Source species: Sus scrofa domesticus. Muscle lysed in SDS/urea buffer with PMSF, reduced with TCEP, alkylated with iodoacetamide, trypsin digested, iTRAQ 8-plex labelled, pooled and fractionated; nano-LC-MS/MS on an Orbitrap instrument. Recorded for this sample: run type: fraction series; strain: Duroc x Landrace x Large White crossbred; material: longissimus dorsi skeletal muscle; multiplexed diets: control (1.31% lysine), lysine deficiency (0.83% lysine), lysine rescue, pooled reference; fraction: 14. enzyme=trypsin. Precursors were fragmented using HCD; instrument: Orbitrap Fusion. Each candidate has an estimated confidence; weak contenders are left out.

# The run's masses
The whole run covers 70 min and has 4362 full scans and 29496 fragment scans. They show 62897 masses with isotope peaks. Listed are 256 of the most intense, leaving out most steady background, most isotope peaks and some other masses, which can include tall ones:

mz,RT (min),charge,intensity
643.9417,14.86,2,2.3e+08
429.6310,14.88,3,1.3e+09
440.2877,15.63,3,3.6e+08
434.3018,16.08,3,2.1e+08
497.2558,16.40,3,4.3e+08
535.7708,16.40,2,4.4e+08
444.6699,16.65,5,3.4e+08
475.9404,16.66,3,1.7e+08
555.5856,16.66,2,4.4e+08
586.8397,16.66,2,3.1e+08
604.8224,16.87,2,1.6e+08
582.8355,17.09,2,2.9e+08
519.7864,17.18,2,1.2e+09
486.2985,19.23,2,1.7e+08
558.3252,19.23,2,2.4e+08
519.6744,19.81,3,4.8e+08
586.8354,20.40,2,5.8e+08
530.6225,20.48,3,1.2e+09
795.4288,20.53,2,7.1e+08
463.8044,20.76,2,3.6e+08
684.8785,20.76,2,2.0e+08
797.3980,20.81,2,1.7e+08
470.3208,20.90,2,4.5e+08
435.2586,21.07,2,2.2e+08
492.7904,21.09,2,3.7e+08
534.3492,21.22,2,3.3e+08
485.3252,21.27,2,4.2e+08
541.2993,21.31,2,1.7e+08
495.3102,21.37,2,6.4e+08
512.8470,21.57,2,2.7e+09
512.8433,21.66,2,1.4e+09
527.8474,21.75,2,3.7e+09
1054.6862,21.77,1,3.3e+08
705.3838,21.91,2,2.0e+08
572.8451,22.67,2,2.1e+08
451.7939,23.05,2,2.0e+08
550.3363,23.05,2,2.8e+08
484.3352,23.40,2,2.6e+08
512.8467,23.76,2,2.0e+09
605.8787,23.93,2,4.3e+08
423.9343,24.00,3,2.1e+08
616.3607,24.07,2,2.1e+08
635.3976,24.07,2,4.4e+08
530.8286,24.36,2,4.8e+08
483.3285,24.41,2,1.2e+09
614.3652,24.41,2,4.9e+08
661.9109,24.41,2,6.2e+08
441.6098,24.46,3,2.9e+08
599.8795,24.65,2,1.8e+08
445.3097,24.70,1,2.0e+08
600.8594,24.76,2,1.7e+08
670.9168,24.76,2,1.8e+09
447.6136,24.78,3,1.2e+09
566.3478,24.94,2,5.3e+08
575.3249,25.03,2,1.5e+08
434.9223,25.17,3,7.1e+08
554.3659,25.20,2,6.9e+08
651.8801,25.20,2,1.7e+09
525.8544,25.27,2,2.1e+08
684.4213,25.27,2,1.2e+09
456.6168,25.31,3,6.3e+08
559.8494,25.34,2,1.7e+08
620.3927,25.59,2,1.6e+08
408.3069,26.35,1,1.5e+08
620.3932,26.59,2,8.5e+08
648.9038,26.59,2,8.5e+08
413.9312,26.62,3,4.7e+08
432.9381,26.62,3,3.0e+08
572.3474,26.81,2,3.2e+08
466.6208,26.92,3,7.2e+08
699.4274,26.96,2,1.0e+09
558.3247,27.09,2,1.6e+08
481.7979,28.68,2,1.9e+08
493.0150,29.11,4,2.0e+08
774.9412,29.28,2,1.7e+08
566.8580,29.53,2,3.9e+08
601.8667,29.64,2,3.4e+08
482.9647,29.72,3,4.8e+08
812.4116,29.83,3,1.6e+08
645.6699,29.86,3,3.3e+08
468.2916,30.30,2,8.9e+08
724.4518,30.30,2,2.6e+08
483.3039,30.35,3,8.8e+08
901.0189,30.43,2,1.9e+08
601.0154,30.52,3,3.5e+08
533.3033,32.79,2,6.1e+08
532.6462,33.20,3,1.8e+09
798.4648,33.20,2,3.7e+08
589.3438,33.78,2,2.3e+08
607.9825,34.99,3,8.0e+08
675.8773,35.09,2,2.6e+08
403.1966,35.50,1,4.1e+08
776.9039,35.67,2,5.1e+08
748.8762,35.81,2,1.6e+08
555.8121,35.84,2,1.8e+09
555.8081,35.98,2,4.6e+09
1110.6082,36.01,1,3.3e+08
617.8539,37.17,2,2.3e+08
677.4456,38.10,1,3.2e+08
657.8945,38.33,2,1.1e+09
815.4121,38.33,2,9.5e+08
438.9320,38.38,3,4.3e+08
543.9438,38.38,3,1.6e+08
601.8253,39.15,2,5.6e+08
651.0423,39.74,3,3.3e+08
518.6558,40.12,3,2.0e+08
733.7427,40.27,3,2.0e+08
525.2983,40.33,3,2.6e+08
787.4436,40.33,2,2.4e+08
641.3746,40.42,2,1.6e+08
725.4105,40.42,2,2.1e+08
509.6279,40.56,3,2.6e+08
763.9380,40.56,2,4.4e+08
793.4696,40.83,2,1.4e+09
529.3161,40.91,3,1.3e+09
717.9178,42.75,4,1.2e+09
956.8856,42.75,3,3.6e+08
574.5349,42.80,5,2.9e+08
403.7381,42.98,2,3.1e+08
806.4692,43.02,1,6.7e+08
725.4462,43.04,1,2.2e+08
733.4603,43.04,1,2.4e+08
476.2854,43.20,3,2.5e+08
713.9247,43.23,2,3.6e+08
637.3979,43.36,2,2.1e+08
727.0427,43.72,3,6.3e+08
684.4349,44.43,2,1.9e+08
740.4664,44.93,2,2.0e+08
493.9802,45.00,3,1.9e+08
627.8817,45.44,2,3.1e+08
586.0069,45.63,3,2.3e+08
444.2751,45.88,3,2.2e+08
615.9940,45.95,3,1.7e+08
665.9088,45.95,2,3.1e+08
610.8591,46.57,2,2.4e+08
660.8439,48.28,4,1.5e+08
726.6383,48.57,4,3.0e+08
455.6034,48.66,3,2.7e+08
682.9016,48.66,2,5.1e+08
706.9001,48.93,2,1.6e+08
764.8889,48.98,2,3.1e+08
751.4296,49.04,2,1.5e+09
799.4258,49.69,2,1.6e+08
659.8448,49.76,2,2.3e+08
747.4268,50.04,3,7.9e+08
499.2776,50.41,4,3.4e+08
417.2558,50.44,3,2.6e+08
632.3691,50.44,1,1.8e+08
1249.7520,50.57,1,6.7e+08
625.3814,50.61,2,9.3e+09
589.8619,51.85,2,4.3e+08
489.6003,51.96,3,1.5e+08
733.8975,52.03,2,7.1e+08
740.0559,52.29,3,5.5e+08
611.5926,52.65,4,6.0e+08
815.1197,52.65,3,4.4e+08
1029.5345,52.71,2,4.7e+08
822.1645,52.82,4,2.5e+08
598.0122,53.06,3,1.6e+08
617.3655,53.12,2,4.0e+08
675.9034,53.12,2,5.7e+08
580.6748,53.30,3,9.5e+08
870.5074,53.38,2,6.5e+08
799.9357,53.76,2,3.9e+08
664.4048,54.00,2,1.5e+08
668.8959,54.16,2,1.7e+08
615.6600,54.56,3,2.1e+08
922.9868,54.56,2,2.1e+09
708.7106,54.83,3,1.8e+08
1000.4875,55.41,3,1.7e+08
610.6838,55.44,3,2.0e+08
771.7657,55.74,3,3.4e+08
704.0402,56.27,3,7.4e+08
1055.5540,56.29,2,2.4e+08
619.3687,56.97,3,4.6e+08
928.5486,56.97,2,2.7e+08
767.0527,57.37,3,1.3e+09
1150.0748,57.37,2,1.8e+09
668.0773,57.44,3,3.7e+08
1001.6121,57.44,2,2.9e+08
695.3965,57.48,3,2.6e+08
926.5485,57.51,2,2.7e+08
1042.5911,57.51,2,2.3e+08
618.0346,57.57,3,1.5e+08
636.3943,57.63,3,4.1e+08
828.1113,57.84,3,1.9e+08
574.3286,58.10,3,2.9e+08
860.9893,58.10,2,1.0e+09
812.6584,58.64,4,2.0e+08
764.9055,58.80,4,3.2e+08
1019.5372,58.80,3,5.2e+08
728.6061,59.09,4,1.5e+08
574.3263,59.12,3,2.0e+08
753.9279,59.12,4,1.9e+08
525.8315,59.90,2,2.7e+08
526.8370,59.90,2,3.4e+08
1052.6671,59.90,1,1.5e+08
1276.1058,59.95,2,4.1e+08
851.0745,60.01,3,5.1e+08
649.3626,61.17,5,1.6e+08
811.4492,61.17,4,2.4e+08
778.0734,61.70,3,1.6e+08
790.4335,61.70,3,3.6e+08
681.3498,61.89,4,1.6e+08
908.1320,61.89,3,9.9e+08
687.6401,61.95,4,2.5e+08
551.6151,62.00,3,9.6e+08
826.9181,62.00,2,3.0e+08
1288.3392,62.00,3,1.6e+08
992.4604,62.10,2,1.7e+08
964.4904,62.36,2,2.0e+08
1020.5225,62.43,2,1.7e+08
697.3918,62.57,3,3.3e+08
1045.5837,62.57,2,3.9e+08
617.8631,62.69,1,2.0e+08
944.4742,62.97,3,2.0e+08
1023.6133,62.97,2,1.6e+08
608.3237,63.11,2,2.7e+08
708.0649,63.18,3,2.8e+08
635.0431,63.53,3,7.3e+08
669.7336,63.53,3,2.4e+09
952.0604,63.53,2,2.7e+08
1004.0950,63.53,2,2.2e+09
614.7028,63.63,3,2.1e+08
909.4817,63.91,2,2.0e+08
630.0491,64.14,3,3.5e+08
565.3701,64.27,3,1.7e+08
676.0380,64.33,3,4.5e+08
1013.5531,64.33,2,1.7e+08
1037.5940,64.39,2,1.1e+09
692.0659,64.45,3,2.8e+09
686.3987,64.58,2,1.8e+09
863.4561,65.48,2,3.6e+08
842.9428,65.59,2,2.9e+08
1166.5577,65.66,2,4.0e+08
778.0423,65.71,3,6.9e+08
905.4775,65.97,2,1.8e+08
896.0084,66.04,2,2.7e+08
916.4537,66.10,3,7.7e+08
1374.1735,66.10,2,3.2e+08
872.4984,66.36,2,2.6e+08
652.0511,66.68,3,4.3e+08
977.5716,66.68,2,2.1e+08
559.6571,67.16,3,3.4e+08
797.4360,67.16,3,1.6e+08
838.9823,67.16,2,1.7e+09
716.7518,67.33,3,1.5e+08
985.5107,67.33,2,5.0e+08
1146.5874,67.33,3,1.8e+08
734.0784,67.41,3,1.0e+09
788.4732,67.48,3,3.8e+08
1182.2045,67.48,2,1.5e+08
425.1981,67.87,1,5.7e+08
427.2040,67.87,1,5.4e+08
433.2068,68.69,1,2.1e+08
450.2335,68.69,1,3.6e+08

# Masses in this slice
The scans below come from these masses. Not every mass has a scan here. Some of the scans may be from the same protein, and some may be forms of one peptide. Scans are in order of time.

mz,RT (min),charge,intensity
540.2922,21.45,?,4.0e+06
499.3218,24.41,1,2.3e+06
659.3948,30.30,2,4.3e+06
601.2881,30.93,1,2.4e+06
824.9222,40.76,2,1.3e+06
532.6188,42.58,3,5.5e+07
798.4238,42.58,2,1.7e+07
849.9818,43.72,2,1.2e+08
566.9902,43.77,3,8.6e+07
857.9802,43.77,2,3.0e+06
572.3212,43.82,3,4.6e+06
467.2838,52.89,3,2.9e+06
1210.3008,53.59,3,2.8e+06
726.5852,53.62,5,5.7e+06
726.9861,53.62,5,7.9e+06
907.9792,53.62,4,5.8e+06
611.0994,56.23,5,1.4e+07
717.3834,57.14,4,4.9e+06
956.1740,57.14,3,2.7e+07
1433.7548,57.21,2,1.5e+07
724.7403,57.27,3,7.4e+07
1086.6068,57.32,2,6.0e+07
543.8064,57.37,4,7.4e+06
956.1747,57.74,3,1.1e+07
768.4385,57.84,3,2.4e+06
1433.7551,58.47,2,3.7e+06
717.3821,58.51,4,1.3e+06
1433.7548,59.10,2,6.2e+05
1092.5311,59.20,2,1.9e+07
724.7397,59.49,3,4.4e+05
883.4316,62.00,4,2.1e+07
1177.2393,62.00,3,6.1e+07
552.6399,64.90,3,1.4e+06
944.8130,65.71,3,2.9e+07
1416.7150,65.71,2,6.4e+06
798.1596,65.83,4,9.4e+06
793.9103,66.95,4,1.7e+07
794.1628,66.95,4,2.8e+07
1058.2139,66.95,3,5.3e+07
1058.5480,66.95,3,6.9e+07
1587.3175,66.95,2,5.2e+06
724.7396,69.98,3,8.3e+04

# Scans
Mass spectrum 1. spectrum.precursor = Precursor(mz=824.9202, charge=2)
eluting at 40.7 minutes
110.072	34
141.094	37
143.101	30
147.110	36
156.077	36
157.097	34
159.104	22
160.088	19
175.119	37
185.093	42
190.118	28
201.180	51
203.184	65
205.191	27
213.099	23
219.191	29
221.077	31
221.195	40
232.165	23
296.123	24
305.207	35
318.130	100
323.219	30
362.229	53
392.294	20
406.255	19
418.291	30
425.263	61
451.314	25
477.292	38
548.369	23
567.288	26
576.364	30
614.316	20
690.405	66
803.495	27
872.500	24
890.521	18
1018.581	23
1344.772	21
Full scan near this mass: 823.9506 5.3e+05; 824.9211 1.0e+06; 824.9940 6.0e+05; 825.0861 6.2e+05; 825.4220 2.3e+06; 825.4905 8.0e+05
Fragment ions:
318.13 → y3
690.41 → b4
477.29 → b2
221.08 → y2
576.36 → b3
803.50 → b5
872.50 → b6-H2O
1018.58 → b7
548.37 → a3
406.26 → b1
890.52 → b6
Sequence: (+304.21)-TAVNISQPSEPSD (99%)
Protein: Titin (A0A480SN35)

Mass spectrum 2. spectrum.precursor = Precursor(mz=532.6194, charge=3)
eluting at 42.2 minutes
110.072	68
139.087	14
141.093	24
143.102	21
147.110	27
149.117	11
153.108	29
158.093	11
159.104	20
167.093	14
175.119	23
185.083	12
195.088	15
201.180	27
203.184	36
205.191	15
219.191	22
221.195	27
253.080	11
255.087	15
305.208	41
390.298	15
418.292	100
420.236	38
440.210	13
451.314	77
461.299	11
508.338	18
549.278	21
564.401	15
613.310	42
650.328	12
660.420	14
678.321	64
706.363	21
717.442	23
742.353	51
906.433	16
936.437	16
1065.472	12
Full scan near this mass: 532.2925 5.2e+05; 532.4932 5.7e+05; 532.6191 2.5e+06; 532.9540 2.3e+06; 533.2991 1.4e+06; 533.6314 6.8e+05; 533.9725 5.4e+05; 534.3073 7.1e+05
Fragment ions:
418.29 → b1
110.07 → H immonium
742.35 → y5
613.31 → y4
175.12 → y1
717.44 → b4
936.44 → y7
390.30 → a1
660.42 → b3
440.21 → y6 2+
1065.47 → y8
158.09 → y1-NH3
Sequence: (+304.21)-LIEGHEYQFR (99%)
Protein: Titin (A0A480SN35)

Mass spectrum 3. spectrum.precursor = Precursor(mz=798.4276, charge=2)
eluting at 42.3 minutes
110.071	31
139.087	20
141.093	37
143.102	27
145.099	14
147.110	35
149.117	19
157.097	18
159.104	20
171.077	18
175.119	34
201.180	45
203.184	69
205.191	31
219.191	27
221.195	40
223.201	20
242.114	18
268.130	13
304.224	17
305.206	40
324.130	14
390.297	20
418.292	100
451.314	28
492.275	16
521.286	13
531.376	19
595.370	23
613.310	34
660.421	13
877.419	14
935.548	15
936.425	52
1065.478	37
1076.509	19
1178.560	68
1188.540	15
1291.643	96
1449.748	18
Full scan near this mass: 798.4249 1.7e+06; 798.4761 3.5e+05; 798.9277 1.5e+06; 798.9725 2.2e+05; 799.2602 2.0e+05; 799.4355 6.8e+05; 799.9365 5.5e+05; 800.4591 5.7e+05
The same neutral mass as scan 2, at another charge and at about the same time. Recurring here: scan 2's b1, b3, y1, y4, y7 and y8.
Fragment ions:
418.29 → b1
1178.56 → y9
936.43 → y7
1065.48 → y8
175.12 → y1
613.31 → y4
110.07 → H immonium
390.30 → a1
531.38 → b2
492.28 → b6 2+
324.13 → internal EGH
660.42 → b3
Sequence: (+304.21)-LIEGHEYQFR (99%)
Protein: Titin (A0A480SN35)

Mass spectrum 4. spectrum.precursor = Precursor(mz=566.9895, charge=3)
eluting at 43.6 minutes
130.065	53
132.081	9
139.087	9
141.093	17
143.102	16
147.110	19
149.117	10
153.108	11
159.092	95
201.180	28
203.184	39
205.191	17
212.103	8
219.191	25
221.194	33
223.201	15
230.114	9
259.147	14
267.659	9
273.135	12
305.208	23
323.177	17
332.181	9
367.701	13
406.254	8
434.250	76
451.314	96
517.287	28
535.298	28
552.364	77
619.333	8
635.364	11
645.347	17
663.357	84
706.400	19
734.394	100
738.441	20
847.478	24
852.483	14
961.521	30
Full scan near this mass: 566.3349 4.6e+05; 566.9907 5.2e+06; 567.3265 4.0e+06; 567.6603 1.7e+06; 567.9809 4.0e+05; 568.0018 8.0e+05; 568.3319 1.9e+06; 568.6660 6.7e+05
Fragment ions:
734.39 → b4
451.31 → y1
159.09 → W immonium
663.36 → b3
552.36 → y2
434.25 → b1
961.52 → b6
517.29 → b2-H2O
535.30 → b2
847.48 → b5
738.44 → y3
706.40 → a4
645.35 → b3-H2O
852.48 → y4
635.36 → a3
230.11 → internal TQ
212.10 → internal TQ-H2O
406.25 → a1
Sequence: (+304.21)-ETQALNWTK(+304.21) (99%)
Protein: Titin (A0A480SN35)

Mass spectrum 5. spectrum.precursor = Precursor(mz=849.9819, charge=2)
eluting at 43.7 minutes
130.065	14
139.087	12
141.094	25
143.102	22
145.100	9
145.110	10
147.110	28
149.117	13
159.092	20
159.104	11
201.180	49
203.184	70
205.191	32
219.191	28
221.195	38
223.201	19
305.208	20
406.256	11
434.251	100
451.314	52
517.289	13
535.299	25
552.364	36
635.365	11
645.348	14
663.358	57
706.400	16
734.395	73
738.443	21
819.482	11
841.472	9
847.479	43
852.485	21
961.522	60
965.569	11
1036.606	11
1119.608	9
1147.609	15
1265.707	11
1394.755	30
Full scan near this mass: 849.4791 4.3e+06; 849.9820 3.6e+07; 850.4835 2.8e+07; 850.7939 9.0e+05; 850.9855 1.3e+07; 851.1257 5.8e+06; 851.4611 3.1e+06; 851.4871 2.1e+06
Same neutral mass as scan 4, at another charge and at about the same time. The peaks in common include that scan's b3, b4, b5, b6, y1, y2, y3 and y4.
Fragment ions:
434.25 → b1
734.40 → b4
961.52 → b6
663.36 → b3
451.31 → y1
847.48 → b5
552.36 → y2
535.30 → b2
738.44 → y3
852.49 → y4
159.09 → W immonium
706.40 → a4
1147.61 → b7
645.35 → b3-H2O
517.29 → b2-H2O
406.26 → a1
965.57 → y5
635.37 → a3
1265.71 → y8
1036.61 → y6
819.48 → a5
1119.61 → a7
841.47 → p-NH3 2+
Sequence: (+304.21)-ETQALNWTK(+304.21) (99%)
Protein: Titin (A0A480SN35)

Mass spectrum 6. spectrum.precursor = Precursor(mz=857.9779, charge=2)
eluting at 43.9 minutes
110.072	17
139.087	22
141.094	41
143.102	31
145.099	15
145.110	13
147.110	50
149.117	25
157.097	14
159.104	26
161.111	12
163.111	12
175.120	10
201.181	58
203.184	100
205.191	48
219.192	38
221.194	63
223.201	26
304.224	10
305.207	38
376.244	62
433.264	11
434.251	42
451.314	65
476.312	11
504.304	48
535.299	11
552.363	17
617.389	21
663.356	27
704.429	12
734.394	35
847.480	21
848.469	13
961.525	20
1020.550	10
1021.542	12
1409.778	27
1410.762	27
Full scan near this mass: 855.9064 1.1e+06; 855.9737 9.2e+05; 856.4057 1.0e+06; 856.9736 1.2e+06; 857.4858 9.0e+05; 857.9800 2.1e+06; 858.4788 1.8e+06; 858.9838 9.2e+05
Against scan 5, this peptide measures about 15.99 Da heavier. Shared peaks include scan 5's b1, b2, b3, b4, b5, b6, y1 and y2.
Fragment ions:
451.31 → y1
434.25 → b1
734.39 → b4
663.36 → b3
847.48 → b5
961.53 → b6
552.36 → y2
535.30 → b2
Sequence: (+304.21)-ETQALNW(+15.99)TK(+304.21) (90%)
Protein: Titin (A0A480SN35)

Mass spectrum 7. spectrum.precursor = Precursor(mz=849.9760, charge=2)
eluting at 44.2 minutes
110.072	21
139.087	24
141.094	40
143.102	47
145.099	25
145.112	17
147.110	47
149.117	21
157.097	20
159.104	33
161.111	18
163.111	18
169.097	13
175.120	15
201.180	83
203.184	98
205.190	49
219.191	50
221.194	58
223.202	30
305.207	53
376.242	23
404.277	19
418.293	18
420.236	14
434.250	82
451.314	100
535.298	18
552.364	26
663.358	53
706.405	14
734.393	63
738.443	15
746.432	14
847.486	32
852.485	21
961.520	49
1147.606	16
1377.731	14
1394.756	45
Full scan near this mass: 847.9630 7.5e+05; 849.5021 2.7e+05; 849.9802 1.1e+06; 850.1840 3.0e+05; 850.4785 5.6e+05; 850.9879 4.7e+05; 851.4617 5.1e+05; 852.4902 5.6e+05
The same neutral mass as scan 4, in a different charge state. Shared peaks include scan 4's b3, b4, b5, b6, y1, y2, y3 and y4.
Fragment ions:
451.31 → y1
434.25 → b1
734.39 → b4
663.36 → b3
961.52 → b6
847.49 → b5
552.36 → y2
852.49 → y4
535.30 → b2
1147.61 → b7
738.44 → y3
706.41 → a4
Sequence: (+304.21)-ETQALNWTK(+304.21) (99%)
Protein: Titin (A0A480SN35)

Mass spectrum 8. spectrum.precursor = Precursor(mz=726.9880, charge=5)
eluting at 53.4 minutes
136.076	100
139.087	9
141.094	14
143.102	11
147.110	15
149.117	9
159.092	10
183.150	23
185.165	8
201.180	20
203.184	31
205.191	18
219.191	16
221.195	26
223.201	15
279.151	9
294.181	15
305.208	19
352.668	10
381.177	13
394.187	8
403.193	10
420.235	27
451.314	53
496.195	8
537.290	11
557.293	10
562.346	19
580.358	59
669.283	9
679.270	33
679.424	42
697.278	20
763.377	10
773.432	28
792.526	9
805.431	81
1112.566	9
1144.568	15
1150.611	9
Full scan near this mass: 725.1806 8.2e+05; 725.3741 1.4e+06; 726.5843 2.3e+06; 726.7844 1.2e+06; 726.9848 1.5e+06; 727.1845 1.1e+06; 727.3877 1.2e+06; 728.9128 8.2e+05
Fragment ions:
136.08 → Y immonium
805.43 → b8 2+
580.36 → y2
451.31 → y1
679.42 → y3
420.24 → b1
562.35 → y2-H2O
1144.57 → b16-H2O 2+
381.18 → internal PPAD
537.29 → b8 3+
403.19 → b4 2+
557.29 → b2
352.67 → b3 2+
159.09 → W immonium
279.15 → b2 2+
394.19 → b4-H2O 2+
Sequence: (+304.21)-DHM(+15.99)TVSWK(+304.21)PPADDGGSPITGYLVEK(+304.21) isolated at M+2 (90%)
Protein: Titin (A0A480SN35)

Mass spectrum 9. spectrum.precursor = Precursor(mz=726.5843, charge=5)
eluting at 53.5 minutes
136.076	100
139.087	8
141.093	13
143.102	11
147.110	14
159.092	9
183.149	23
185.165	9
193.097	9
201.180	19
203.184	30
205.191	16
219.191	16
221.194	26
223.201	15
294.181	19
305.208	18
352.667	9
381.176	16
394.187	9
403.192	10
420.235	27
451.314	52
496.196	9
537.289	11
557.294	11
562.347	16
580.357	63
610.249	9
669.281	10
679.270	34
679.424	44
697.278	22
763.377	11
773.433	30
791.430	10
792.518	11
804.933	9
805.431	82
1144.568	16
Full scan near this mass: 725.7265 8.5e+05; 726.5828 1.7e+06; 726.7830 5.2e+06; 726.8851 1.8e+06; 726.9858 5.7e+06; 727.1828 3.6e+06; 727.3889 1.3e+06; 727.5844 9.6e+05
Fragment ions:
136.08 → Y immonium
805.43 → b8 2+
580.36 → y2
451.31 → y1
679.42 → y3
420.24 → b1
305.21 → tag ion
1144.57 → b16-H2O 2+
562.35 → y2-H2O
381.18 → internal PPAD
557.29 → b2
792.52 → y4
537.29 → b8 3+
403.19 → b4 2+
394.19 → b4-H2O 2+
159.09 → W immonium
352.67 → b3 2+
Sequence: (+304.21)-DHM(+15.99)TVSWK(+304.21)PPADDGGSPITGYLVEK(+304.21) (90%)
Protein: Titin (A0A480SN35)

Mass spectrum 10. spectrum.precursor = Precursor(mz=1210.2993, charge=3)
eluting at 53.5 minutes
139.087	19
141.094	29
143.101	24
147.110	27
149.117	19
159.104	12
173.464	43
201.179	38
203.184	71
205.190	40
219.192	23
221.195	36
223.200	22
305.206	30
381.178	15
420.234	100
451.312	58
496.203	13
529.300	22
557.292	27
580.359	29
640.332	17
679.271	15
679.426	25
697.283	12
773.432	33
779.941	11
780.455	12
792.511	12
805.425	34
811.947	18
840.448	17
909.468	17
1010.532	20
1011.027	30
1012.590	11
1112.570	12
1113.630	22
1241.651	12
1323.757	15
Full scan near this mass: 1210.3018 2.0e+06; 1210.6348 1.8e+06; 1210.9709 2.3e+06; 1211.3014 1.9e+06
The same neutral mass as scan 9, in a different charge state and at about the same time. The peaks in common include that scan's b1, b2, b8 2+, y1, y2, y3 and y4.
Fragment ions:
420.23 → b1
451.31 → y1
805.43 → b8 2+
305.21 → tag ion
1011.03 → y17 2+ iso1
580.36 → y2
557.29 → b2
679.43 → y3
1113.63 → y7
529.30 → a2
1010.53 → y17 2+
640.33 → b3-CH4SO
1323.76 → y9
792.51 → y4
1012.59 → y6
Sequence: (+304.21)-DHM(+15.99)TVSWK(+304.21)PPADDGGSPITGYLVEK(+304.21) (90%)
Protein: Titin (A0A480SN35)

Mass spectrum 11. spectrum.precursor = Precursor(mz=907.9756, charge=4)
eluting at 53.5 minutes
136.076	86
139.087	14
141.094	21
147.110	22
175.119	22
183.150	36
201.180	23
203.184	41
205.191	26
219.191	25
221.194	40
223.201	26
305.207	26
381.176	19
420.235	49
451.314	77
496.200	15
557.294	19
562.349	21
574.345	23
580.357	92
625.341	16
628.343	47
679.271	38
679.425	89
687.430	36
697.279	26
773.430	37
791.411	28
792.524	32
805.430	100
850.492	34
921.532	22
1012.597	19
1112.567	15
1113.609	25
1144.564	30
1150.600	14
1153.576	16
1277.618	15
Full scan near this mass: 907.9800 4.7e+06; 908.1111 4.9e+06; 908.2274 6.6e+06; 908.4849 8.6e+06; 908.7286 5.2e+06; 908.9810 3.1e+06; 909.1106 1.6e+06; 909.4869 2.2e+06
The same neutral mass as scan 10, at another charge and at about the same time. Recurring here: that scan's b1, b2, b8 2+, y1, y2, y3, y4 and y6.
Fragment ions:
805.43 → b8 2+
580.36 → y2
679.43 → y3
136.08 → Y immonium
451.31 → y1
420.24 → b1
792.52 → y4
1144.56 → b16-H2O 2+
562.35 → y2-H2O
381.18 → internal PPAD
1012.60 → y6
557.29 → b2
1153.58 → b16 2+
496.20 → internal PPADD
Sequence: (+304.21)-DHM(+15.99)TVSWK(+304.21)PPADDGGSPITGYLVEK(+304.21) (90%)
Protein: Titin (A0A480SN35)

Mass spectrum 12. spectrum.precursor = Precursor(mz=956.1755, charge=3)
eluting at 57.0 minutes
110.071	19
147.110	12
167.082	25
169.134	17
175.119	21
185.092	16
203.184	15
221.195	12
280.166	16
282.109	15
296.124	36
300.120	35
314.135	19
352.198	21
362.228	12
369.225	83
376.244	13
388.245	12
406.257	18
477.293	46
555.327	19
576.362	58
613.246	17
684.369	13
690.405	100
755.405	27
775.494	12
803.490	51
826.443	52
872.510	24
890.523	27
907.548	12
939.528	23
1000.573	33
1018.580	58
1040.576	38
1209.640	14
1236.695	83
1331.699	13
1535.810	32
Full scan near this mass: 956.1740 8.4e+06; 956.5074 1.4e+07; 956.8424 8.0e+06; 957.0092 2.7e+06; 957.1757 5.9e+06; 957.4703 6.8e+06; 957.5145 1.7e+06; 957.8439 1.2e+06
Compared with scan 1, this peptide measures about 1217.68 Da heavier. Recurring here: scan 1's b1, b2, b3, b4, b5, b6 and b7. Shifted by that mass: that scan's y3 to 1535.81 (y15 here).
Fragment ions:
690.41 → b4
1236.70 → y12
369.23 → y3
1018.58 → b7
576.36 → b3
826.44 → y8
803.49 → b5
477.29 → b2
1040.58 → y10
296.12 → internal PSE-H2O
300.12 → internal PSD
1000.57 → b7-H2O
1535.81 → y15
755.41 → y7
890.52 → b6
167.08 → internal PS-H2O
872.51 → b6-H2O
939.53 → y9
352.20 → y3-NH3
175.12 → y1
314.14 → internal PSE
555.33 → y5
406.26 → b1
613.25 → internal PSEPSD
185.09 → internal PS
282.11 → internal PSD-H2O
1331.70 → b10
684.37 → y6
775.49 → a5
Sequence: (+304.21)-TAVNISQPSEPSDPVTIAAESVPPR (99%)
Protein: Titin (A0A480SN35)

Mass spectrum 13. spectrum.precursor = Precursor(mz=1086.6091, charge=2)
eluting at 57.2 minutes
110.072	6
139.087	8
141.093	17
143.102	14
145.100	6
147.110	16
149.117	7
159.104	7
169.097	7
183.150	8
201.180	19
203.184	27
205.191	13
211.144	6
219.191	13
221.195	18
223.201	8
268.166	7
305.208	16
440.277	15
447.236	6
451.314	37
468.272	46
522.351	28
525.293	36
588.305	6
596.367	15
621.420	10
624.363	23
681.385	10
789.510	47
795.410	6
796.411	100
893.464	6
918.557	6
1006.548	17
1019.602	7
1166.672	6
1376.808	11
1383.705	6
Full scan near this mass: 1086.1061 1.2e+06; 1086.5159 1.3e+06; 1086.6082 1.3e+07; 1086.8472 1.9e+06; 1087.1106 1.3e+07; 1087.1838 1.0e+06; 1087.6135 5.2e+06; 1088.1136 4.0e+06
Fragment ions:
796.41 → b5
789.51 → y5
468.27 → b1
451.31 → y1
525.29 → b2
522.35 → y2
624.36 → b3
1006.55 → b7
596.37 → a3
440.28 → a1
1376.81 → y10
681.39 → b4
621.42 → y3
183.15 → internal PI-CO
169.10 → internal PA
268.17 → internal PAV
1019.60 → y7
1166.67 → y8
588.31 → internal PIFTE
893.46 → b6
211.14 → internal PI
1383.71 → b10
918.56 → y6
Sequence: (+304.21)-YGVGDPIFTEPAVAK(+304.21) (99%)
Protein: Titin (A0A480SN35)

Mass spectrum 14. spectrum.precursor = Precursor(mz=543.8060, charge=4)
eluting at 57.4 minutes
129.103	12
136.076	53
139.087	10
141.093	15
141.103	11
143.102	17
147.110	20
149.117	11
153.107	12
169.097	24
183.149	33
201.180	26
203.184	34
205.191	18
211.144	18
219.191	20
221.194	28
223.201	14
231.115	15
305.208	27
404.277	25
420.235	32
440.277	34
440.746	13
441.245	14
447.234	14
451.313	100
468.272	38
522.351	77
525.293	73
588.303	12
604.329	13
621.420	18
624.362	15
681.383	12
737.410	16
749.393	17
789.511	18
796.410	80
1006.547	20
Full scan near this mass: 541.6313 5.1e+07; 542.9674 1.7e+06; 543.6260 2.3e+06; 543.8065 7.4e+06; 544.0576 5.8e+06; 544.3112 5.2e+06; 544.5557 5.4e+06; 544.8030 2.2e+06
Same neutral mass as scan 13, at another charge and at about the same time. Shared peaks include scan 13's b3, b4, b5, b7, y1, y2, y3 and y5.
Fragment ions:
451.31 → y1
796.41 → b5
522.35 → y2
525.29 → b2
136.08 → Y immonium
468.27 → b1
440.28 → a1
183.15 → internal PI-CO
169.10 → internal PA
1006.55 → b7
211.14 → internal PI
621.42 → y3
789.51 → y5
737.41 → y11-H2O 2+
624.36 → b3
588.30 → internal PIFTE
681.38 → b4
141.10 → internal PA-CO
Sequence: (+304.21)-YGVGDPIFTEPAVAK(+304.21) (99%)
Protein: Titin (A0A480SN35)

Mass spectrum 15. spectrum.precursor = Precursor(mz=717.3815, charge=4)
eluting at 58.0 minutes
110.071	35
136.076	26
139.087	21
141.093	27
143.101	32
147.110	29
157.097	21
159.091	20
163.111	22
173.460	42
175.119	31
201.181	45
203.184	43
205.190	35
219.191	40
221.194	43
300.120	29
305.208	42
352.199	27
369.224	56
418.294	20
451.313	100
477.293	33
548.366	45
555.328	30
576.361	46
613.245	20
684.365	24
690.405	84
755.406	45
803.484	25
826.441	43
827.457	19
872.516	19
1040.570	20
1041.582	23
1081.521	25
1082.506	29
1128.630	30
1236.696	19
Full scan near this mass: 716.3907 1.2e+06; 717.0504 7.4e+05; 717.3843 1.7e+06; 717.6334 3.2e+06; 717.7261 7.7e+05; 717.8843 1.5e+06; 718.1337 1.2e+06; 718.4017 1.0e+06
The same neutral mass as scan 12, in a different charge state. The peaks in common include scan 12's y1, y3, y5, y6, y7, y8, y10 and y12.
Fragment ions:
690.41 → b4
369.22 → y3
576.36 → b3
755.41 → y7
548.37 → a3
826.44 → y8
477.29 → b2
175.12 → y1
555.33 → y5
300.12 → internal PSD
352.20 → y3-NH3
803.48 → b5
684.37 → y6
1041.58 → y10 iso1
613.25 → internal PSEPSD
1040.57 → y10
1236.70 → y12
872.52 → b6-H2O
Sequence: (+304.21)-TAVNISQPSEPSDPVTIAAESVPPR (99%)
Protein: Titin (A0A480SN35)

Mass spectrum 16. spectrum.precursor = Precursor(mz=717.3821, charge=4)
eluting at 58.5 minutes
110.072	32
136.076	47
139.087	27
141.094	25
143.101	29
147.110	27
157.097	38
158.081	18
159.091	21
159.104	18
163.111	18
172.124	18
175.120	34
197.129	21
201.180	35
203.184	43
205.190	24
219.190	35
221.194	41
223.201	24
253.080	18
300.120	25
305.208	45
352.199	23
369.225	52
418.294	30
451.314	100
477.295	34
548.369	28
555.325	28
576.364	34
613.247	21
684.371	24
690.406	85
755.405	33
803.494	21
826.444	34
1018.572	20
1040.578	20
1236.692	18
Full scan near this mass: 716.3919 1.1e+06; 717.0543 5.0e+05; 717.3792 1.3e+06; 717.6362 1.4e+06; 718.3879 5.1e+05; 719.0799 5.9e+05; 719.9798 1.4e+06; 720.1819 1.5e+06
Same precursor as scan 15. Shared peaks include scan 15's y1, y3, y5, y6, y7, y8, y10 and y12.
Fragment ions:
690.41 → b4
369.23 → y3
175.12 → y1
576.36 → b3
826.44 → y8
477.30 → b2
755.41 → y7
555.33 → y5
548.37 → a3
300.12 → internal PSD
684.37 → y6
352.20 → y3-NH3
803.49 → b5
613.25 → internal PSEPSD
1018.57 → b7
1040.58 → y10
1236.69 → y12
Sequence: (+304.21)-TAVNISQPSEPSDPVTIAAESVPPR (99%)
Protein: Titin (A0A480SN35)

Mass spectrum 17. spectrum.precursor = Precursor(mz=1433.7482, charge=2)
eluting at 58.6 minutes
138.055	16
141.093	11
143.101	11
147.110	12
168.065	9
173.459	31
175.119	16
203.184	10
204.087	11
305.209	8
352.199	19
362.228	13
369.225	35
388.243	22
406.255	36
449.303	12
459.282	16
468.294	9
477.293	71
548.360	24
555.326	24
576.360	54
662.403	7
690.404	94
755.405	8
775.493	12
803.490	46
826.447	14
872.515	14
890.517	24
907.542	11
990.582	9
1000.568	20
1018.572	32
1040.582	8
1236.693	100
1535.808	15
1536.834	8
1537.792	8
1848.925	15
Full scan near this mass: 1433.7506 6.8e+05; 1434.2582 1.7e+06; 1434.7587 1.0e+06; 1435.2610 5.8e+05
Same neutral mass as scan 15, in a different charge state. The peaks in common include that scan's b5, y1, y3, y5, y7, y8, y10 and y12.
Fragment ions:
1236.69 → y12
690.40 → b4
477.29 → b2
576.36 → b3
803.49 → b5
406.26 → b1
369.23 → y3
1018.57 → b7
890.52 → b6
555.33 → y5
548.36 → a3
1000.57 → b7-H2O
352.20 → y3-NH3
175.12 → y1
459.28 → b2-H2O
1848.93 → y18
1535.81 → y15
872.52 → b6-H2O
826.45 → y8
775.49 → a5
449.30 → a2
468.29 → y4
990.58 → a7
755.41 → y7
1040.58 → y10
Sequence: (+304.21)-TAVNISQPSEPSDPVTIAAESVPPR (99%)
Protein: Titin (A0A480SN35)

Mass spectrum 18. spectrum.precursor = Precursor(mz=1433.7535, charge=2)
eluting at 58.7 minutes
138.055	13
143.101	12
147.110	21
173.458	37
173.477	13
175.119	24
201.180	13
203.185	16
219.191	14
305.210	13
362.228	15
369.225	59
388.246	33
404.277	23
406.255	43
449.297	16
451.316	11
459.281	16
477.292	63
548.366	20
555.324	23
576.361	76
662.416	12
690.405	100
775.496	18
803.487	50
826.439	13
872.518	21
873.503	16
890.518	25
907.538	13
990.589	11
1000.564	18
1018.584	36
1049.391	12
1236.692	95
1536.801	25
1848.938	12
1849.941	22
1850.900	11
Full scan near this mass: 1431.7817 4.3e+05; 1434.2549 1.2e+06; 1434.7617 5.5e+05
Same neutral mass as scan 15, at another charge. Shared peaks include that scan's b3, b4, b5, y1, y3, y5, y8 and y12.
Fragment ions:
690.41 → b4
1236.69 → y12
576.36 → b3
477.29 → b2
369.23 → y3
803.49 → b5
406.26 → b1
1018.58 → b7
890.52 → b6
175.12 → y1
555.32 → y5
1849.94 → y18 iso1
872.52 → b6-H2O
548.37 → a3
1000.56 → b7-H2O
775.50 → a5
449.30 → a2
459.28 → b2-H2O
873.50 → b6-NH3
826.44 → y8
305.21 → tag ion
1848.94 → y18
662.42 → a4
990.59 → a7
Sequence: (+304.21)-TAVNISQPSEPSDPVTIAAESVPPR (99%)
Protein: Titin (A0A480SN35)

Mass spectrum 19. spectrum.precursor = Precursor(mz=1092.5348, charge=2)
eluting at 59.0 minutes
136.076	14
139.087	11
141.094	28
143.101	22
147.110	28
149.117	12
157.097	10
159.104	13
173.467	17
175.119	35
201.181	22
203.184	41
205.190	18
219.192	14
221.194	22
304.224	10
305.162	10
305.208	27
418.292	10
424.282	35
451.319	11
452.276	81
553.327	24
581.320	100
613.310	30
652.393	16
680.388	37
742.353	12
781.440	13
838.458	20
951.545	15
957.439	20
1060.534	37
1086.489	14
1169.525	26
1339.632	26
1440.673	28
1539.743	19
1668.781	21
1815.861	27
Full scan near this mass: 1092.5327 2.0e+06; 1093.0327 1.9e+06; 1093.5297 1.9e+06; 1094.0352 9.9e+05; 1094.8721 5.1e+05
Fragment ions:
581.32 → b2
452.28 → b1
1060.53 → p-CH4SO 2+
680.39 → b3
175.12 → y1
424.28 → a1
613.31 → y4
1440.67 → y12-CH4SO
1169.53 → y9-CH4SO
1339.63 → y11-CH4SO
553.33 → a2
1668.78 → y14-CH4SO
838.46 → b5
957.44 → y7
1539.74 → y13-CH4SO
652.39 → a3
951.55 → b6
136.08 → Y immonium
1086.49 → y8
781.44 → b4
742.35 → y5
305.16 → y2-NH3
Sequence: (+304.21)-FEVTGLM(+15.99)ENTEYQFR (99%)
Protein: Titin (A0A480SN35)

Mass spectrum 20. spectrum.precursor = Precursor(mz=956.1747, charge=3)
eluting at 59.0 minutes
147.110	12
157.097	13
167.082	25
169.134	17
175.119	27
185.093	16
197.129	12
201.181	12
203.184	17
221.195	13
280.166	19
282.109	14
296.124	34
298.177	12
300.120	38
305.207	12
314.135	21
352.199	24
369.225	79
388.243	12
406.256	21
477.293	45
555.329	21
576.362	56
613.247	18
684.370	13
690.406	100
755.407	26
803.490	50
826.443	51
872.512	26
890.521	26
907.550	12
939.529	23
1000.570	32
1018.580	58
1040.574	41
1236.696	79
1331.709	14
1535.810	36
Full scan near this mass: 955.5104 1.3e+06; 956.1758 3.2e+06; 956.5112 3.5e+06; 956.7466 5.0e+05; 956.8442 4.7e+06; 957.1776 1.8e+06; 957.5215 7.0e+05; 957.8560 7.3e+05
Same precursor as scan 12, but 2 min later. Shared peaks include scan 12's y5, y6, y7, y8, y9, y10, y12 and y15.
Fragment ions:
690.41 → b4
1236.70 → y12
369.23 → y3
1018.58 → b7
576.36 → b3
826.44 → y8
803.49 → b5
477.29 → b2
1040.57 → y10
300.12 → internal PSD
1535.81 → y15
296.12 → internal PSE-H2O
1000.57 → b7-H2O
175.12 → y1
890.52 → b6
872.51 → b6-H2O
755.41 → y7
167.08 → internal PS-H2O
352.20 → y3-NH3
939.53 → y9
314.14 → internal PSE
406.26 → b1
555.33 → y5
280.17 → internal PVT-H2O
613.25 → internal PSEPSD
169.13 → internal PV-CO
185.09 → internal PS
1331.71 → b10
282.11 → internal PSD-H2O
157.10 → internal PS-CO
684.37 → y6
298.18 → internal PVT
197.13 → internal PV
Sequence: (+304.21)-TAVNISQPSEPSDPVTIAAESVPPR (99%)
Protein: Titin (A0A480SN35)

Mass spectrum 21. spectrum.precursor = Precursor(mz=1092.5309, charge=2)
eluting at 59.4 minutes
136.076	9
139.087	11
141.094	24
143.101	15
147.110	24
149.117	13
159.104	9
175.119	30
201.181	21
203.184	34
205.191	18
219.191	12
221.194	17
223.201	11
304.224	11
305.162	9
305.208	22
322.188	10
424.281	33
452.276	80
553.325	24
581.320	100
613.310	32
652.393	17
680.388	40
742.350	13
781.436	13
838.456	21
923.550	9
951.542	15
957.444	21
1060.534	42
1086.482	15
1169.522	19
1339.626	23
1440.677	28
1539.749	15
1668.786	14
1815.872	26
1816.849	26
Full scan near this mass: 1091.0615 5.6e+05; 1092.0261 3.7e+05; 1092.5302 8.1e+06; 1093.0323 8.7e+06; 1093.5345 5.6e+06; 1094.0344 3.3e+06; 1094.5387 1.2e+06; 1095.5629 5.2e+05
The same precursor as scan 19 and at about the same time. Recurring here: that scan's b4, b5, b6, y1, y4, y5, y7 and y8.
Fragment ions:
581.32 → b2
452.28 → b1
1060.53 → p-CH4SO 2+
680.39 → b3
424.28 → a1
613.31 → y4
175.12 → y1
1440.68 → y12-CH4SO
553.33 → a2
1339.63 → y11-CH4SO
957.44 → y7
838.46 → b5
1169.52 → y9-CH4SO
652.39 → a3
951.54 → b6
1539.75 → y13-CH4SO
1086.48 → y8
1668.79 → y14-CH4SO
781.44 → b4
742.35 → y5
322.19 → y2
923.55 → a6
305.16 → y2-NH3
136.08 → Y immonium
Sequence: (+304.21)-FEVTGLM(+15.99)ENTEYQFR (99%)
Protein: Titin (A0A480SN35)

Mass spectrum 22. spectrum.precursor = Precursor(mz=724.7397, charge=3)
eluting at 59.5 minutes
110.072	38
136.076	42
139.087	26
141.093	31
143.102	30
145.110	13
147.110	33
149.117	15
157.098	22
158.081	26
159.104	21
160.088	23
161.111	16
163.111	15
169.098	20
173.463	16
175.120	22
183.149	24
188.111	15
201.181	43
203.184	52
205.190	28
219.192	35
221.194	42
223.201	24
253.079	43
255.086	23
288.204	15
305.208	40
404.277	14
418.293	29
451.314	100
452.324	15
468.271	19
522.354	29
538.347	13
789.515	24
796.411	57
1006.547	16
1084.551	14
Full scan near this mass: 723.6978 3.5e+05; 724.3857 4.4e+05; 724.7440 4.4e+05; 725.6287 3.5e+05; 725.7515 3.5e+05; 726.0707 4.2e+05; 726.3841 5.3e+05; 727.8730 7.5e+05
Same neutral mass as scan 14, in a different charge state, but 2 min later. Shared peaks include that scan's b1, b5, b7, y1, y2 and y5.
Fragment ions:
451.31 → y1
796.41 → b5
136.08 → Y immonium
522.35 → y2
789.52 → y5
468.27 → b1
1006.55 → b7
Sequence: (+304.21)-YGVGDPIFTEPAVAK(+304.21) (90%)
Protein: Titin (A0A480SN35)

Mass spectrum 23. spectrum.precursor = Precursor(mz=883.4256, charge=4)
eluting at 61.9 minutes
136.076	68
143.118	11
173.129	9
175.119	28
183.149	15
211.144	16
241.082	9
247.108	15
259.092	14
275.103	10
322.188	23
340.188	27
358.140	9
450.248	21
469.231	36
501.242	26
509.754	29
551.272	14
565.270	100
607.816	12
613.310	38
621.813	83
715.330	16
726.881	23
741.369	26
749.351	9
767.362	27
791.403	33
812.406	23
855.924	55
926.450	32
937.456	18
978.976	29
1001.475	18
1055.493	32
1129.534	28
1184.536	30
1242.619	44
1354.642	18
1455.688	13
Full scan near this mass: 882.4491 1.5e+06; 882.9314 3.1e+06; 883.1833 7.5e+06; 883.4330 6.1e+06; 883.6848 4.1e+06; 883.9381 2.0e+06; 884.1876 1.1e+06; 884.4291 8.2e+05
Fragment ions:
565.27 → b7 2+
621.81 → b8 2+
136.08 → Y immonium
855.92 → b12 2+
1242.62 → b8
613.31 → y4
469.23 → internal PLEE
791.40 → b11 2+
926.45 → y7
1055.49 → y8
1184.54 → y9
978.98 → b14-H2O 2+
1129.53 → b7
175.12 → y1
767.36 → b4
340.19 → internal PLE
741.37 → y5
501.24 → b6 2+
726.88 → b10 2+
812.41 → y6
322.19 → y2
450.25 → y3
1354.64 → y11
1001.48 → b6
937.46 → b13 2+
211.14 → internal IP
183.15 → internal IP-CO
259.09 → internal EE
1455.69 → y12
241.08 → internal EE-H2O
749.35 → b4-H2O
Sequence: (+304.21)-C(+57.02)NTSPHQIPLEEYTVTGLEENAQYQFR isolated at M+2 (99%)
Protein: Titin (A0A480SN35)

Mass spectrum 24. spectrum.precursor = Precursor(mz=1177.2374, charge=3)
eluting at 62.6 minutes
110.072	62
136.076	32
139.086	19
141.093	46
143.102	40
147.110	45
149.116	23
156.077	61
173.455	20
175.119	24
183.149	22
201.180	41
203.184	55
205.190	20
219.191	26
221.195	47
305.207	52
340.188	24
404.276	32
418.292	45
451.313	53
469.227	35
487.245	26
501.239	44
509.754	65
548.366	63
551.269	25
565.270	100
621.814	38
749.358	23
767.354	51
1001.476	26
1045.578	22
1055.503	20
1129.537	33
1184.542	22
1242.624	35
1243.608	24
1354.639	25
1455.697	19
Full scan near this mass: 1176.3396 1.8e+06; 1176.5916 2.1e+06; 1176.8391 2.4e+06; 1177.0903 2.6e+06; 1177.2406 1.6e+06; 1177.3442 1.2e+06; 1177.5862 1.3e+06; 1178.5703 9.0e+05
Fragment ions:
565.27 → b7 2+
110.07 → H immonium
767.35 → b4
501.24 → b6 2+
621.81 → b8 2+
469.23 → internal PLEE
1242.62 → b8
1129.54 → b7
136.08 → Y immonium
1001.48 → b6
1354.64 → y11
175.12 → y1
340.19 → internal PLE
749.36 → b4-H2O
1184.54 → y9
1055.50 → y8
1455.70 → y12
Sequence: (+304.21)-C(+57.02)NTSPHQIPLEEYTVTGLEENAQYQFR isolated at M+1 (90%)
Protein: Titin (A0A480SN35)

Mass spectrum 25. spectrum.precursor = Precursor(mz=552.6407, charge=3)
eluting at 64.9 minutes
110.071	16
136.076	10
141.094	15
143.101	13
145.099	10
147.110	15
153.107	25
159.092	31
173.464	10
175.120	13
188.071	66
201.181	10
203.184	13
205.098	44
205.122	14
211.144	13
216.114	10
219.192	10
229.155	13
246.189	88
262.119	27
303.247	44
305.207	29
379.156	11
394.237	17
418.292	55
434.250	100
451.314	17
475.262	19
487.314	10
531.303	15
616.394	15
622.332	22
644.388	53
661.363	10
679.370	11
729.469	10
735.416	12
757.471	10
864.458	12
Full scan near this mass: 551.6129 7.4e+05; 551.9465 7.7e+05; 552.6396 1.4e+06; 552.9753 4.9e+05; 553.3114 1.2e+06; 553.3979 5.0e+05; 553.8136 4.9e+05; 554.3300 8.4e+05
Fragment ions:
622.33 → y5
475.26 → y4
175.12 → y1
735.42 → y6
864.46 → y7
679.37 → b3
661.36 → b3-H2O
Sequence: (+304.21)-LC(+57.02)TLELFSVNR (95%)
Protein: Titin (A0A480SN35)

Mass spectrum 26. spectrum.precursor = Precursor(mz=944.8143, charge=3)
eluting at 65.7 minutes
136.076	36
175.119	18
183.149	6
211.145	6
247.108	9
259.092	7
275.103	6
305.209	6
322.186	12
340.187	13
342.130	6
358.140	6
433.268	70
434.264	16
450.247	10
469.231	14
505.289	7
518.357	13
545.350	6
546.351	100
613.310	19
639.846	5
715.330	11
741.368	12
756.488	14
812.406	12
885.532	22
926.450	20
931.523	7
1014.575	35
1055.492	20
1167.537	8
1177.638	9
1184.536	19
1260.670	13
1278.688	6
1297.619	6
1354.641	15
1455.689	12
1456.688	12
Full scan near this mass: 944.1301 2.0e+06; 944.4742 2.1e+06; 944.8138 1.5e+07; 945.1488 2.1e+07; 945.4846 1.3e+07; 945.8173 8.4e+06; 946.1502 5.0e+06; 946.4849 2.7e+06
Fragment ions:
546.35 → b2
433.27 → b1
136.08 → Y immonium
1014.58 → b6
885.53 → b5
926.45 → y7
1055.49 → y8
1184.54 → y9
613.31 → y4
175.12 → y1
1354.64 → y11
469.23 → internal PLEE
756.49 → b4
340.19 → internal PLE
518.36 → a2
1260.67 → b8-H2O
812.41 → y6
322.19 → y2
1456.69 → y12 iso1
741.37 → y5
1455.69 → y12
450.25 → y3
1177.64 → b7
259.09 → internal EE
211.15 → internal IP
1278.69 → b8
183.15 → internal IP-CO
1297.62 → y10
Sequence: (+304.21)-QIPLEEYTVTGLEENAQYQFR (99%)
Protein: Titin (A0A480SN35)

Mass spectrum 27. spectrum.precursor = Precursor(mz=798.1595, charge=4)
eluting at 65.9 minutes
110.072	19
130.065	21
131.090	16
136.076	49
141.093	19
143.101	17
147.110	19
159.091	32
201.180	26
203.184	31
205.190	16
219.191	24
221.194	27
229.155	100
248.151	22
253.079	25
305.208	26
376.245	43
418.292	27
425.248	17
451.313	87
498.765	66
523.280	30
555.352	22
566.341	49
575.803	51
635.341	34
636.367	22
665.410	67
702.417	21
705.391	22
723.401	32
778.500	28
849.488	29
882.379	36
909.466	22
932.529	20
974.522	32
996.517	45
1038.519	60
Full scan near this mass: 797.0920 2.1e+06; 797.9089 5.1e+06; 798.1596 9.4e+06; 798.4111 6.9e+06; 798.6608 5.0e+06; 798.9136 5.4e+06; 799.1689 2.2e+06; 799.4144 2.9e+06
Fragment ions:
451.31 → y1
665.41 → y3
1038.52 → b6
136.08 → Y immonium
566.34 → y2
376.25 → b1
974.52 → b6-CH4SO
159.09 → W immonium
723.40 → b4
523.28 → b2
778.50 → y4
305.21 → tag ion
705.39 → b4-H2O
636.37 → b3
909.47 → b5
Sequence: (+304.21)-AM(+15.99)LSWEPPLEDGGSEITNYIVDK(+304.21) isolated at M+1 (85%); or (+304.21)-AM(+15.99)LSWEPPLEDGGSEITN(+0.98)YIVDK(+304.21) (5%)
Protein: Titin (A0A480SN35)

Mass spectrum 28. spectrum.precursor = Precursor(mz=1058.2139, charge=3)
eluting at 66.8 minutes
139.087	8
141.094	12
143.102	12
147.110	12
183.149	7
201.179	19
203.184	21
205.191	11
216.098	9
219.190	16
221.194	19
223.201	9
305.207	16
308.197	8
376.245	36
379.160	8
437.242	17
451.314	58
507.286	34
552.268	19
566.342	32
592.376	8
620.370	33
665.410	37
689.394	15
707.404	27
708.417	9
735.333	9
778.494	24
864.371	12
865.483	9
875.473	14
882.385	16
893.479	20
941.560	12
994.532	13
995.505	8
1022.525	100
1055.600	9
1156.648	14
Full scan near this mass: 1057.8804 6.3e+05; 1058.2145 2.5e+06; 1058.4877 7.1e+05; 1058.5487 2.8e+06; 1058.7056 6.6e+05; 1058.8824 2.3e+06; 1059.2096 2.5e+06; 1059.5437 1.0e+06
Fragment ions:
1022.53 → b6
451.31 → y1
665.41 → y3
376.25 → b1
507.29 → b2
620.37 → b3
566.34 → y2
707.40 → b4
778.49 → y4
893.48 → b5
689.39 → b4-H2O
1156.65 → y7
875.47 → b5-H2O
994.53 → a6
941.56 → y5
1055.60 → y6
216.10 → internal TN
865.48 → a5
379.16 → internal TNY
308.20 → internal PPL
592.38 → a3
Sequence: (+304.21)-AMLSWEPPLEDGGSEITNYIVDK(+304.21) (99%)
Protein: Titin (A0A480SN35)

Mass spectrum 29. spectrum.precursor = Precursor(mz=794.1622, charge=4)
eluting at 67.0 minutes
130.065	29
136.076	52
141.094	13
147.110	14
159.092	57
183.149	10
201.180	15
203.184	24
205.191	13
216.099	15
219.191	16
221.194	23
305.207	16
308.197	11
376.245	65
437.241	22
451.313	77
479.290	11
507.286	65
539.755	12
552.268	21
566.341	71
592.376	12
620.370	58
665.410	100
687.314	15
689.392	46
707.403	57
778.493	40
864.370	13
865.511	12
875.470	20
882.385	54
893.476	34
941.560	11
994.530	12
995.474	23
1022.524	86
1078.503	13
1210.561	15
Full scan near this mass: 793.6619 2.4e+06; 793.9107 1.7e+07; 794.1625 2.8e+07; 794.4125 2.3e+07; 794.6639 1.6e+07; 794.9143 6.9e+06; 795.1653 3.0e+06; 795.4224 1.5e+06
Fragment ions:
665.41 → y3
1022.52 → b6
451.31 → y1
566.34 → y2
376.25 → b1
507.29 → b2
620.37 → b3
159.09 → W immonium
707.40 → b4
136.08 → Y immonium
689.39 → b4-H2O
778.49 → y4
893.48 → b5
875.47 → b5-H2O
216.10 → internal TN
994.53 → a6
592.38 → a3
479.29 → a2
941.56 → y5
308.20 → internal PPL
Sequence: (+304.21)-AMLSWEPPLEDGGSEITNYIVDK(+304.21) isolated at M+1 (95%)
Protein: Titin (A0A480SN35)

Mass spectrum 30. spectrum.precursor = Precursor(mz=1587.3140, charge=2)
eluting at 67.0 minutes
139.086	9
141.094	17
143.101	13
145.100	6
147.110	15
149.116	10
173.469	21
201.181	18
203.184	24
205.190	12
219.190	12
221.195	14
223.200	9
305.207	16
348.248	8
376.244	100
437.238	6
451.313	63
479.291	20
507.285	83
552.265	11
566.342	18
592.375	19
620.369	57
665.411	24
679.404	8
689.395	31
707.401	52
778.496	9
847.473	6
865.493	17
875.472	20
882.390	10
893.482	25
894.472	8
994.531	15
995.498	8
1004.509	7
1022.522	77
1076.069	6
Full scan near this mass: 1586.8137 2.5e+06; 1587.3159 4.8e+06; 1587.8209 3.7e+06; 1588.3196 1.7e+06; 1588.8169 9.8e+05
Fragment ions:
376.24 → b1
507.29 → b2
1022.52 → b6
451.31 → y1
620.37 → b3
707.40 → b4
689.40 → b4-H2O
893.48 → b5
665.41 → y3
875.47 → b5-H2O
479.29 → a2
592.38 → a3
566.34 → y2
994.53 → a6
552.27 → internal PPLED
778.50 → y4
348.25 → a1
679.40 → a4
1004.51 → b6-H2O
437.24 → internal EPPL
1076.07 → y17 2+
Sequence: (+304.21)-AMLSWEPPLEDGGSEITNYIVDK(+304.21) isolated at M+1 (90%)
Protein: Titin (A0A480SN35)

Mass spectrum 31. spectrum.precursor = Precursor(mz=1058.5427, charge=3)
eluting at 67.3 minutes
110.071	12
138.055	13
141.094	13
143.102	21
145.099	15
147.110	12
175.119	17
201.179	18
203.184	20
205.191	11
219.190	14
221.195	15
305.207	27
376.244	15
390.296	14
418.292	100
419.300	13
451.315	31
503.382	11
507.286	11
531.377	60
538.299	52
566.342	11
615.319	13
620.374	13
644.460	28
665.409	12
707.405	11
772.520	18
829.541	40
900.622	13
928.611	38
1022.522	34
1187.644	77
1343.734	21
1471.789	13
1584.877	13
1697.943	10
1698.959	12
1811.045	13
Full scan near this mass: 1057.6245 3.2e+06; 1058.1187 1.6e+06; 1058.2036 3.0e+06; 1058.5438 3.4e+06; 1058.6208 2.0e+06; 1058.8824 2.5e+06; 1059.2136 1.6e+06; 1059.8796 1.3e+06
Fragment ions:
1022.52 → b6
451.32 → y1
376.24 → b1
620.37 → b3
665.41 → y3
566.34 → y2
707.41 → b4
507.29 → b2
Sequence: (+304.21)-AMLSWEPPLEDGGSEITNYIVDK(+304.21) isolated at M+1 (70%); or (+304.21)-AMLSWEPPLEDGGSEITN(+0.98)YIVDK(+304.21) (20%)
Protein: Titin (A0A480SN35)

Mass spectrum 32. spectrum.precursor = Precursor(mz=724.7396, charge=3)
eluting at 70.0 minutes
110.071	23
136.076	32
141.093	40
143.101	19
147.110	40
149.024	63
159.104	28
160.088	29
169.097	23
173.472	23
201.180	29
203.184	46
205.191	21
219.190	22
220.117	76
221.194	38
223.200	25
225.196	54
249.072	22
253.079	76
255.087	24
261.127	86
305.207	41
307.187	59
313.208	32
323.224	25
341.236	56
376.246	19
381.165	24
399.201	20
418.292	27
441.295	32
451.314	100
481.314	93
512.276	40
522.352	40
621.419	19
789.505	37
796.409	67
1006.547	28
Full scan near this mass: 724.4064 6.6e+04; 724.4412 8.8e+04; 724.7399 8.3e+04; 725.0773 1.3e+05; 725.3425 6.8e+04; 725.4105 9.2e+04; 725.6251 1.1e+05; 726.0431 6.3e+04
Same precursor as scan 22, but 10 min later. The peaks in common include scan 22's b5, b7, y1, y2 and y5.
Fragment ions:
451.31 → y1
796.41 → b5
522.35 → y2
789.51 → y5
136.08 → Y immonium
1006.55 → b7
621.42 → y3
Sequence: (+304.21)-YGVGDPIFTEPAVAK(+304.21) (90%)
Protein: Titin (A0A480SN35)

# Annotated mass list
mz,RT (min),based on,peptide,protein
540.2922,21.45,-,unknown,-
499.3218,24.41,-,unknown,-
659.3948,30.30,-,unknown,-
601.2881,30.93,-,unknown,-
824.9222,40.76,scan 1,(+304.21)-TAVNISQPSEPSD,Titin (A0A480SN35)
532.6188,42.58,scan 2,(+304.21)-LIEGHEYQFR,Titin (A0A480SN35)
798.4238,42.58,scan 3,(+304.21)-LIEGHEYQFR,Titin (A0A480SN35)
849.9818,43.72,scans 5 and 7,(+304.21)-ETQALNWTK(+304.21),Titin (A0A480SN35)
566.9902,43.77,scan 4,(+304.21)-ETQALNWTK(+304.21),Titin (A0A480SN35)
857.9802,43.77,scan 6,(+304.21)-ETQALNW(+15.99)TK(+304.21),Titin (A0A480SN35)
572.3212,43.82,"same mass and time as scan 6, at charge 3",(+304.21)-ETQALNW(+15.99)TK(+304.21),Titin (A0A480SN35)
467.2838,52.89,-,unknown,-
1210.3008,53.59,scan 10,(+304.21)-DHM(+15.99)TVSWK(+304.21)PPADDGGSPITGYLVEK(+304.21),Titin (A0A480SN35)
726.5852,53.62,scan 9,(+304.21)-DHM(+15.99)TVSWK(+304.21)PPADDGGSPITGYLVEK(+304.21),Titin (A0A480SN35)
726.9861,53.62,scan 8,(+304.21)-DHM(+15.99)TVSWK(+304.21)PPADDGGSPITGYLVEK(+304.21) isolated at M+2,Titin (A0A480SN35)
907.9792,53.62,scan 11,(+304.21)-DHM(+15.99)TVSWK(+304.21)PPADDGGSPITGYLVEK(+304.21),Titin (A0A480SN35)
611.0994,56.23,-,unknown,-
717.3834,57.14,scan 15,(+304.21)-TAVNISQPSEPSDPVTIAAESVPPR,Titin (A0A480SN35)
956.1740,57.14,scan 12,(+304.21)-TAVNISQPSEPSDPVTIAAESVPPR,Titin (A0A480SN35)
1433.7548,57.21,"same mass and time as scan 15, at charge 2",(+304.21)-TAVNISQPSEPSDPVTIAAESVPPR,Titin (A0A480SN35)
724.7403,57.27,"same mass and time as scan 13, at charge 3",(+304.21)-YGVGDPIFTEPAVAK(+304.21),Titin (A0A480SN35)
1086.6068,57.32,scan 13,(+304.21)-YGVGDPIFTEPAVAK(+304.21),Titin (A0A480SN35)
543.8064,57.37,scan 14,(+304.21)-YGVGDPIFTEPAVAK(+304.21),Titin (A0A480SN35)
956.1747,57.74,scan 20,(+304.21)-TAVNISQPSEPSDPVTIAAESVPPR,Titin (A0A480SN35)
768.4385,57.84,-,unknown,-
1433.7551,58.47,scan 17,(+304.21)-TAVNISQPSEPSDPVTIAAESVPPR,Titin (A0A480SN35)
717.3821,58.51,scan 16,(+304.21)-TAVNISQPSEPSDPVTIAAESVPPR,Titin (A0A480SN35)
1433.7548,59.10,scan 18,(+304.21)-TAVNISQPSEPSDPVTIAAESVPPR,Titin (A0A480SN35)
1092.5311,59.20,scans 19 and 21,(+304.21)-FEVTGLM(+15.99)ENTEYQFR,Titin (A0A480SN35)
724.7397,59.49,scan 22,(+304.21)-YGVGDPIFTEPAVAK(+304.21),Titin (A0A480SN35)
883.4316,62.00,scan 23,(+304.21)-C(+57.02)NTSPHQIPLEEYTVTGLEENAQYQFR isolated at M+2,Titin (A0A480SN35)
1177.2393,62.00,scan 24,(+304.21)-C(+57.02)NTSPHQIPLEEYTVTGLEENAQYQFR isolated at M+1,Titin (A0A480SN35)
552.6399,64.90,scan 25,(+304.21)-LC(+57.02)TLELFSVNR,Titin (A0A480SN35)
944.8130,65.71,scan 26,(+304.21)-QIPLEEYTVTGLEENAQYQFR,Titin (A0A480SN35)
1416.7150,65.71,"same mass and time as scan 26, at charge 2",(+304.21)-QIPLEEYTVTGLEENAQYQFR,Titin (A0A480SN35)
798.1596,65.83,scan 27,(+304.21)-AM(+15.99)LSWEPPLEDGGSEITNYIVDK(+304.21) isolated at M+1,Titin (A0A480SN35)
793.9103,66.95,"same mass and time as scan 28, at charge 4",(+304.21)-AMLSWEPPLEDGGSEITNYIVDK(+304.21),Titin (A0A480SN35)
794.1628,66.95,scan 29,(+304.21)-AMLSWEPPLEDGGSEITNYIVDK(+304.21) isolated at M+1,Titin (A0A480SN35)
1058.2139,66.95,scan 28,(+304.21)-AMLSWEPPLEDGGSEITNYIVDK(+304.21),Titin (A0A480SN35)
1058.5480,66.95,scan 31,(+304.21)-AMLSWEPPLEDGGSEITNYIVDK(+304.21) isolated at M+1 (uncertain),Titin (A0A480SN35)
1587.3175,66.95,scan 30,(+304.21)-AMLSWEPPLEDGGSEITNYIVDK(+304.21) isolated at M+1,Titin (A0A480SN35)
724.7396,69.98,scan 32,(+304.21)-YGVGDPIFTEPAVAK(+304.21),Titin (A0A480SN35)

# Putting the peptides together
- Scans 1, 2, 3, 4, 5, 6, 7, 8, 9, 10, 11, 12, 13, 14, 15, 16, 17, 18, 19, 20, 21, 22, 23, 24, 25, 26, 27, 28, 29, 30, 31 and 32: 11 peptides of Titin (A0A480SN35). These scans cover residues 14014-14040, 14045-14069, 14125-14135, 14180-14202, 14227-14236, 14243-14257, 14277-14301, 14303-14311 and 14424-14438 of its 28113 residues.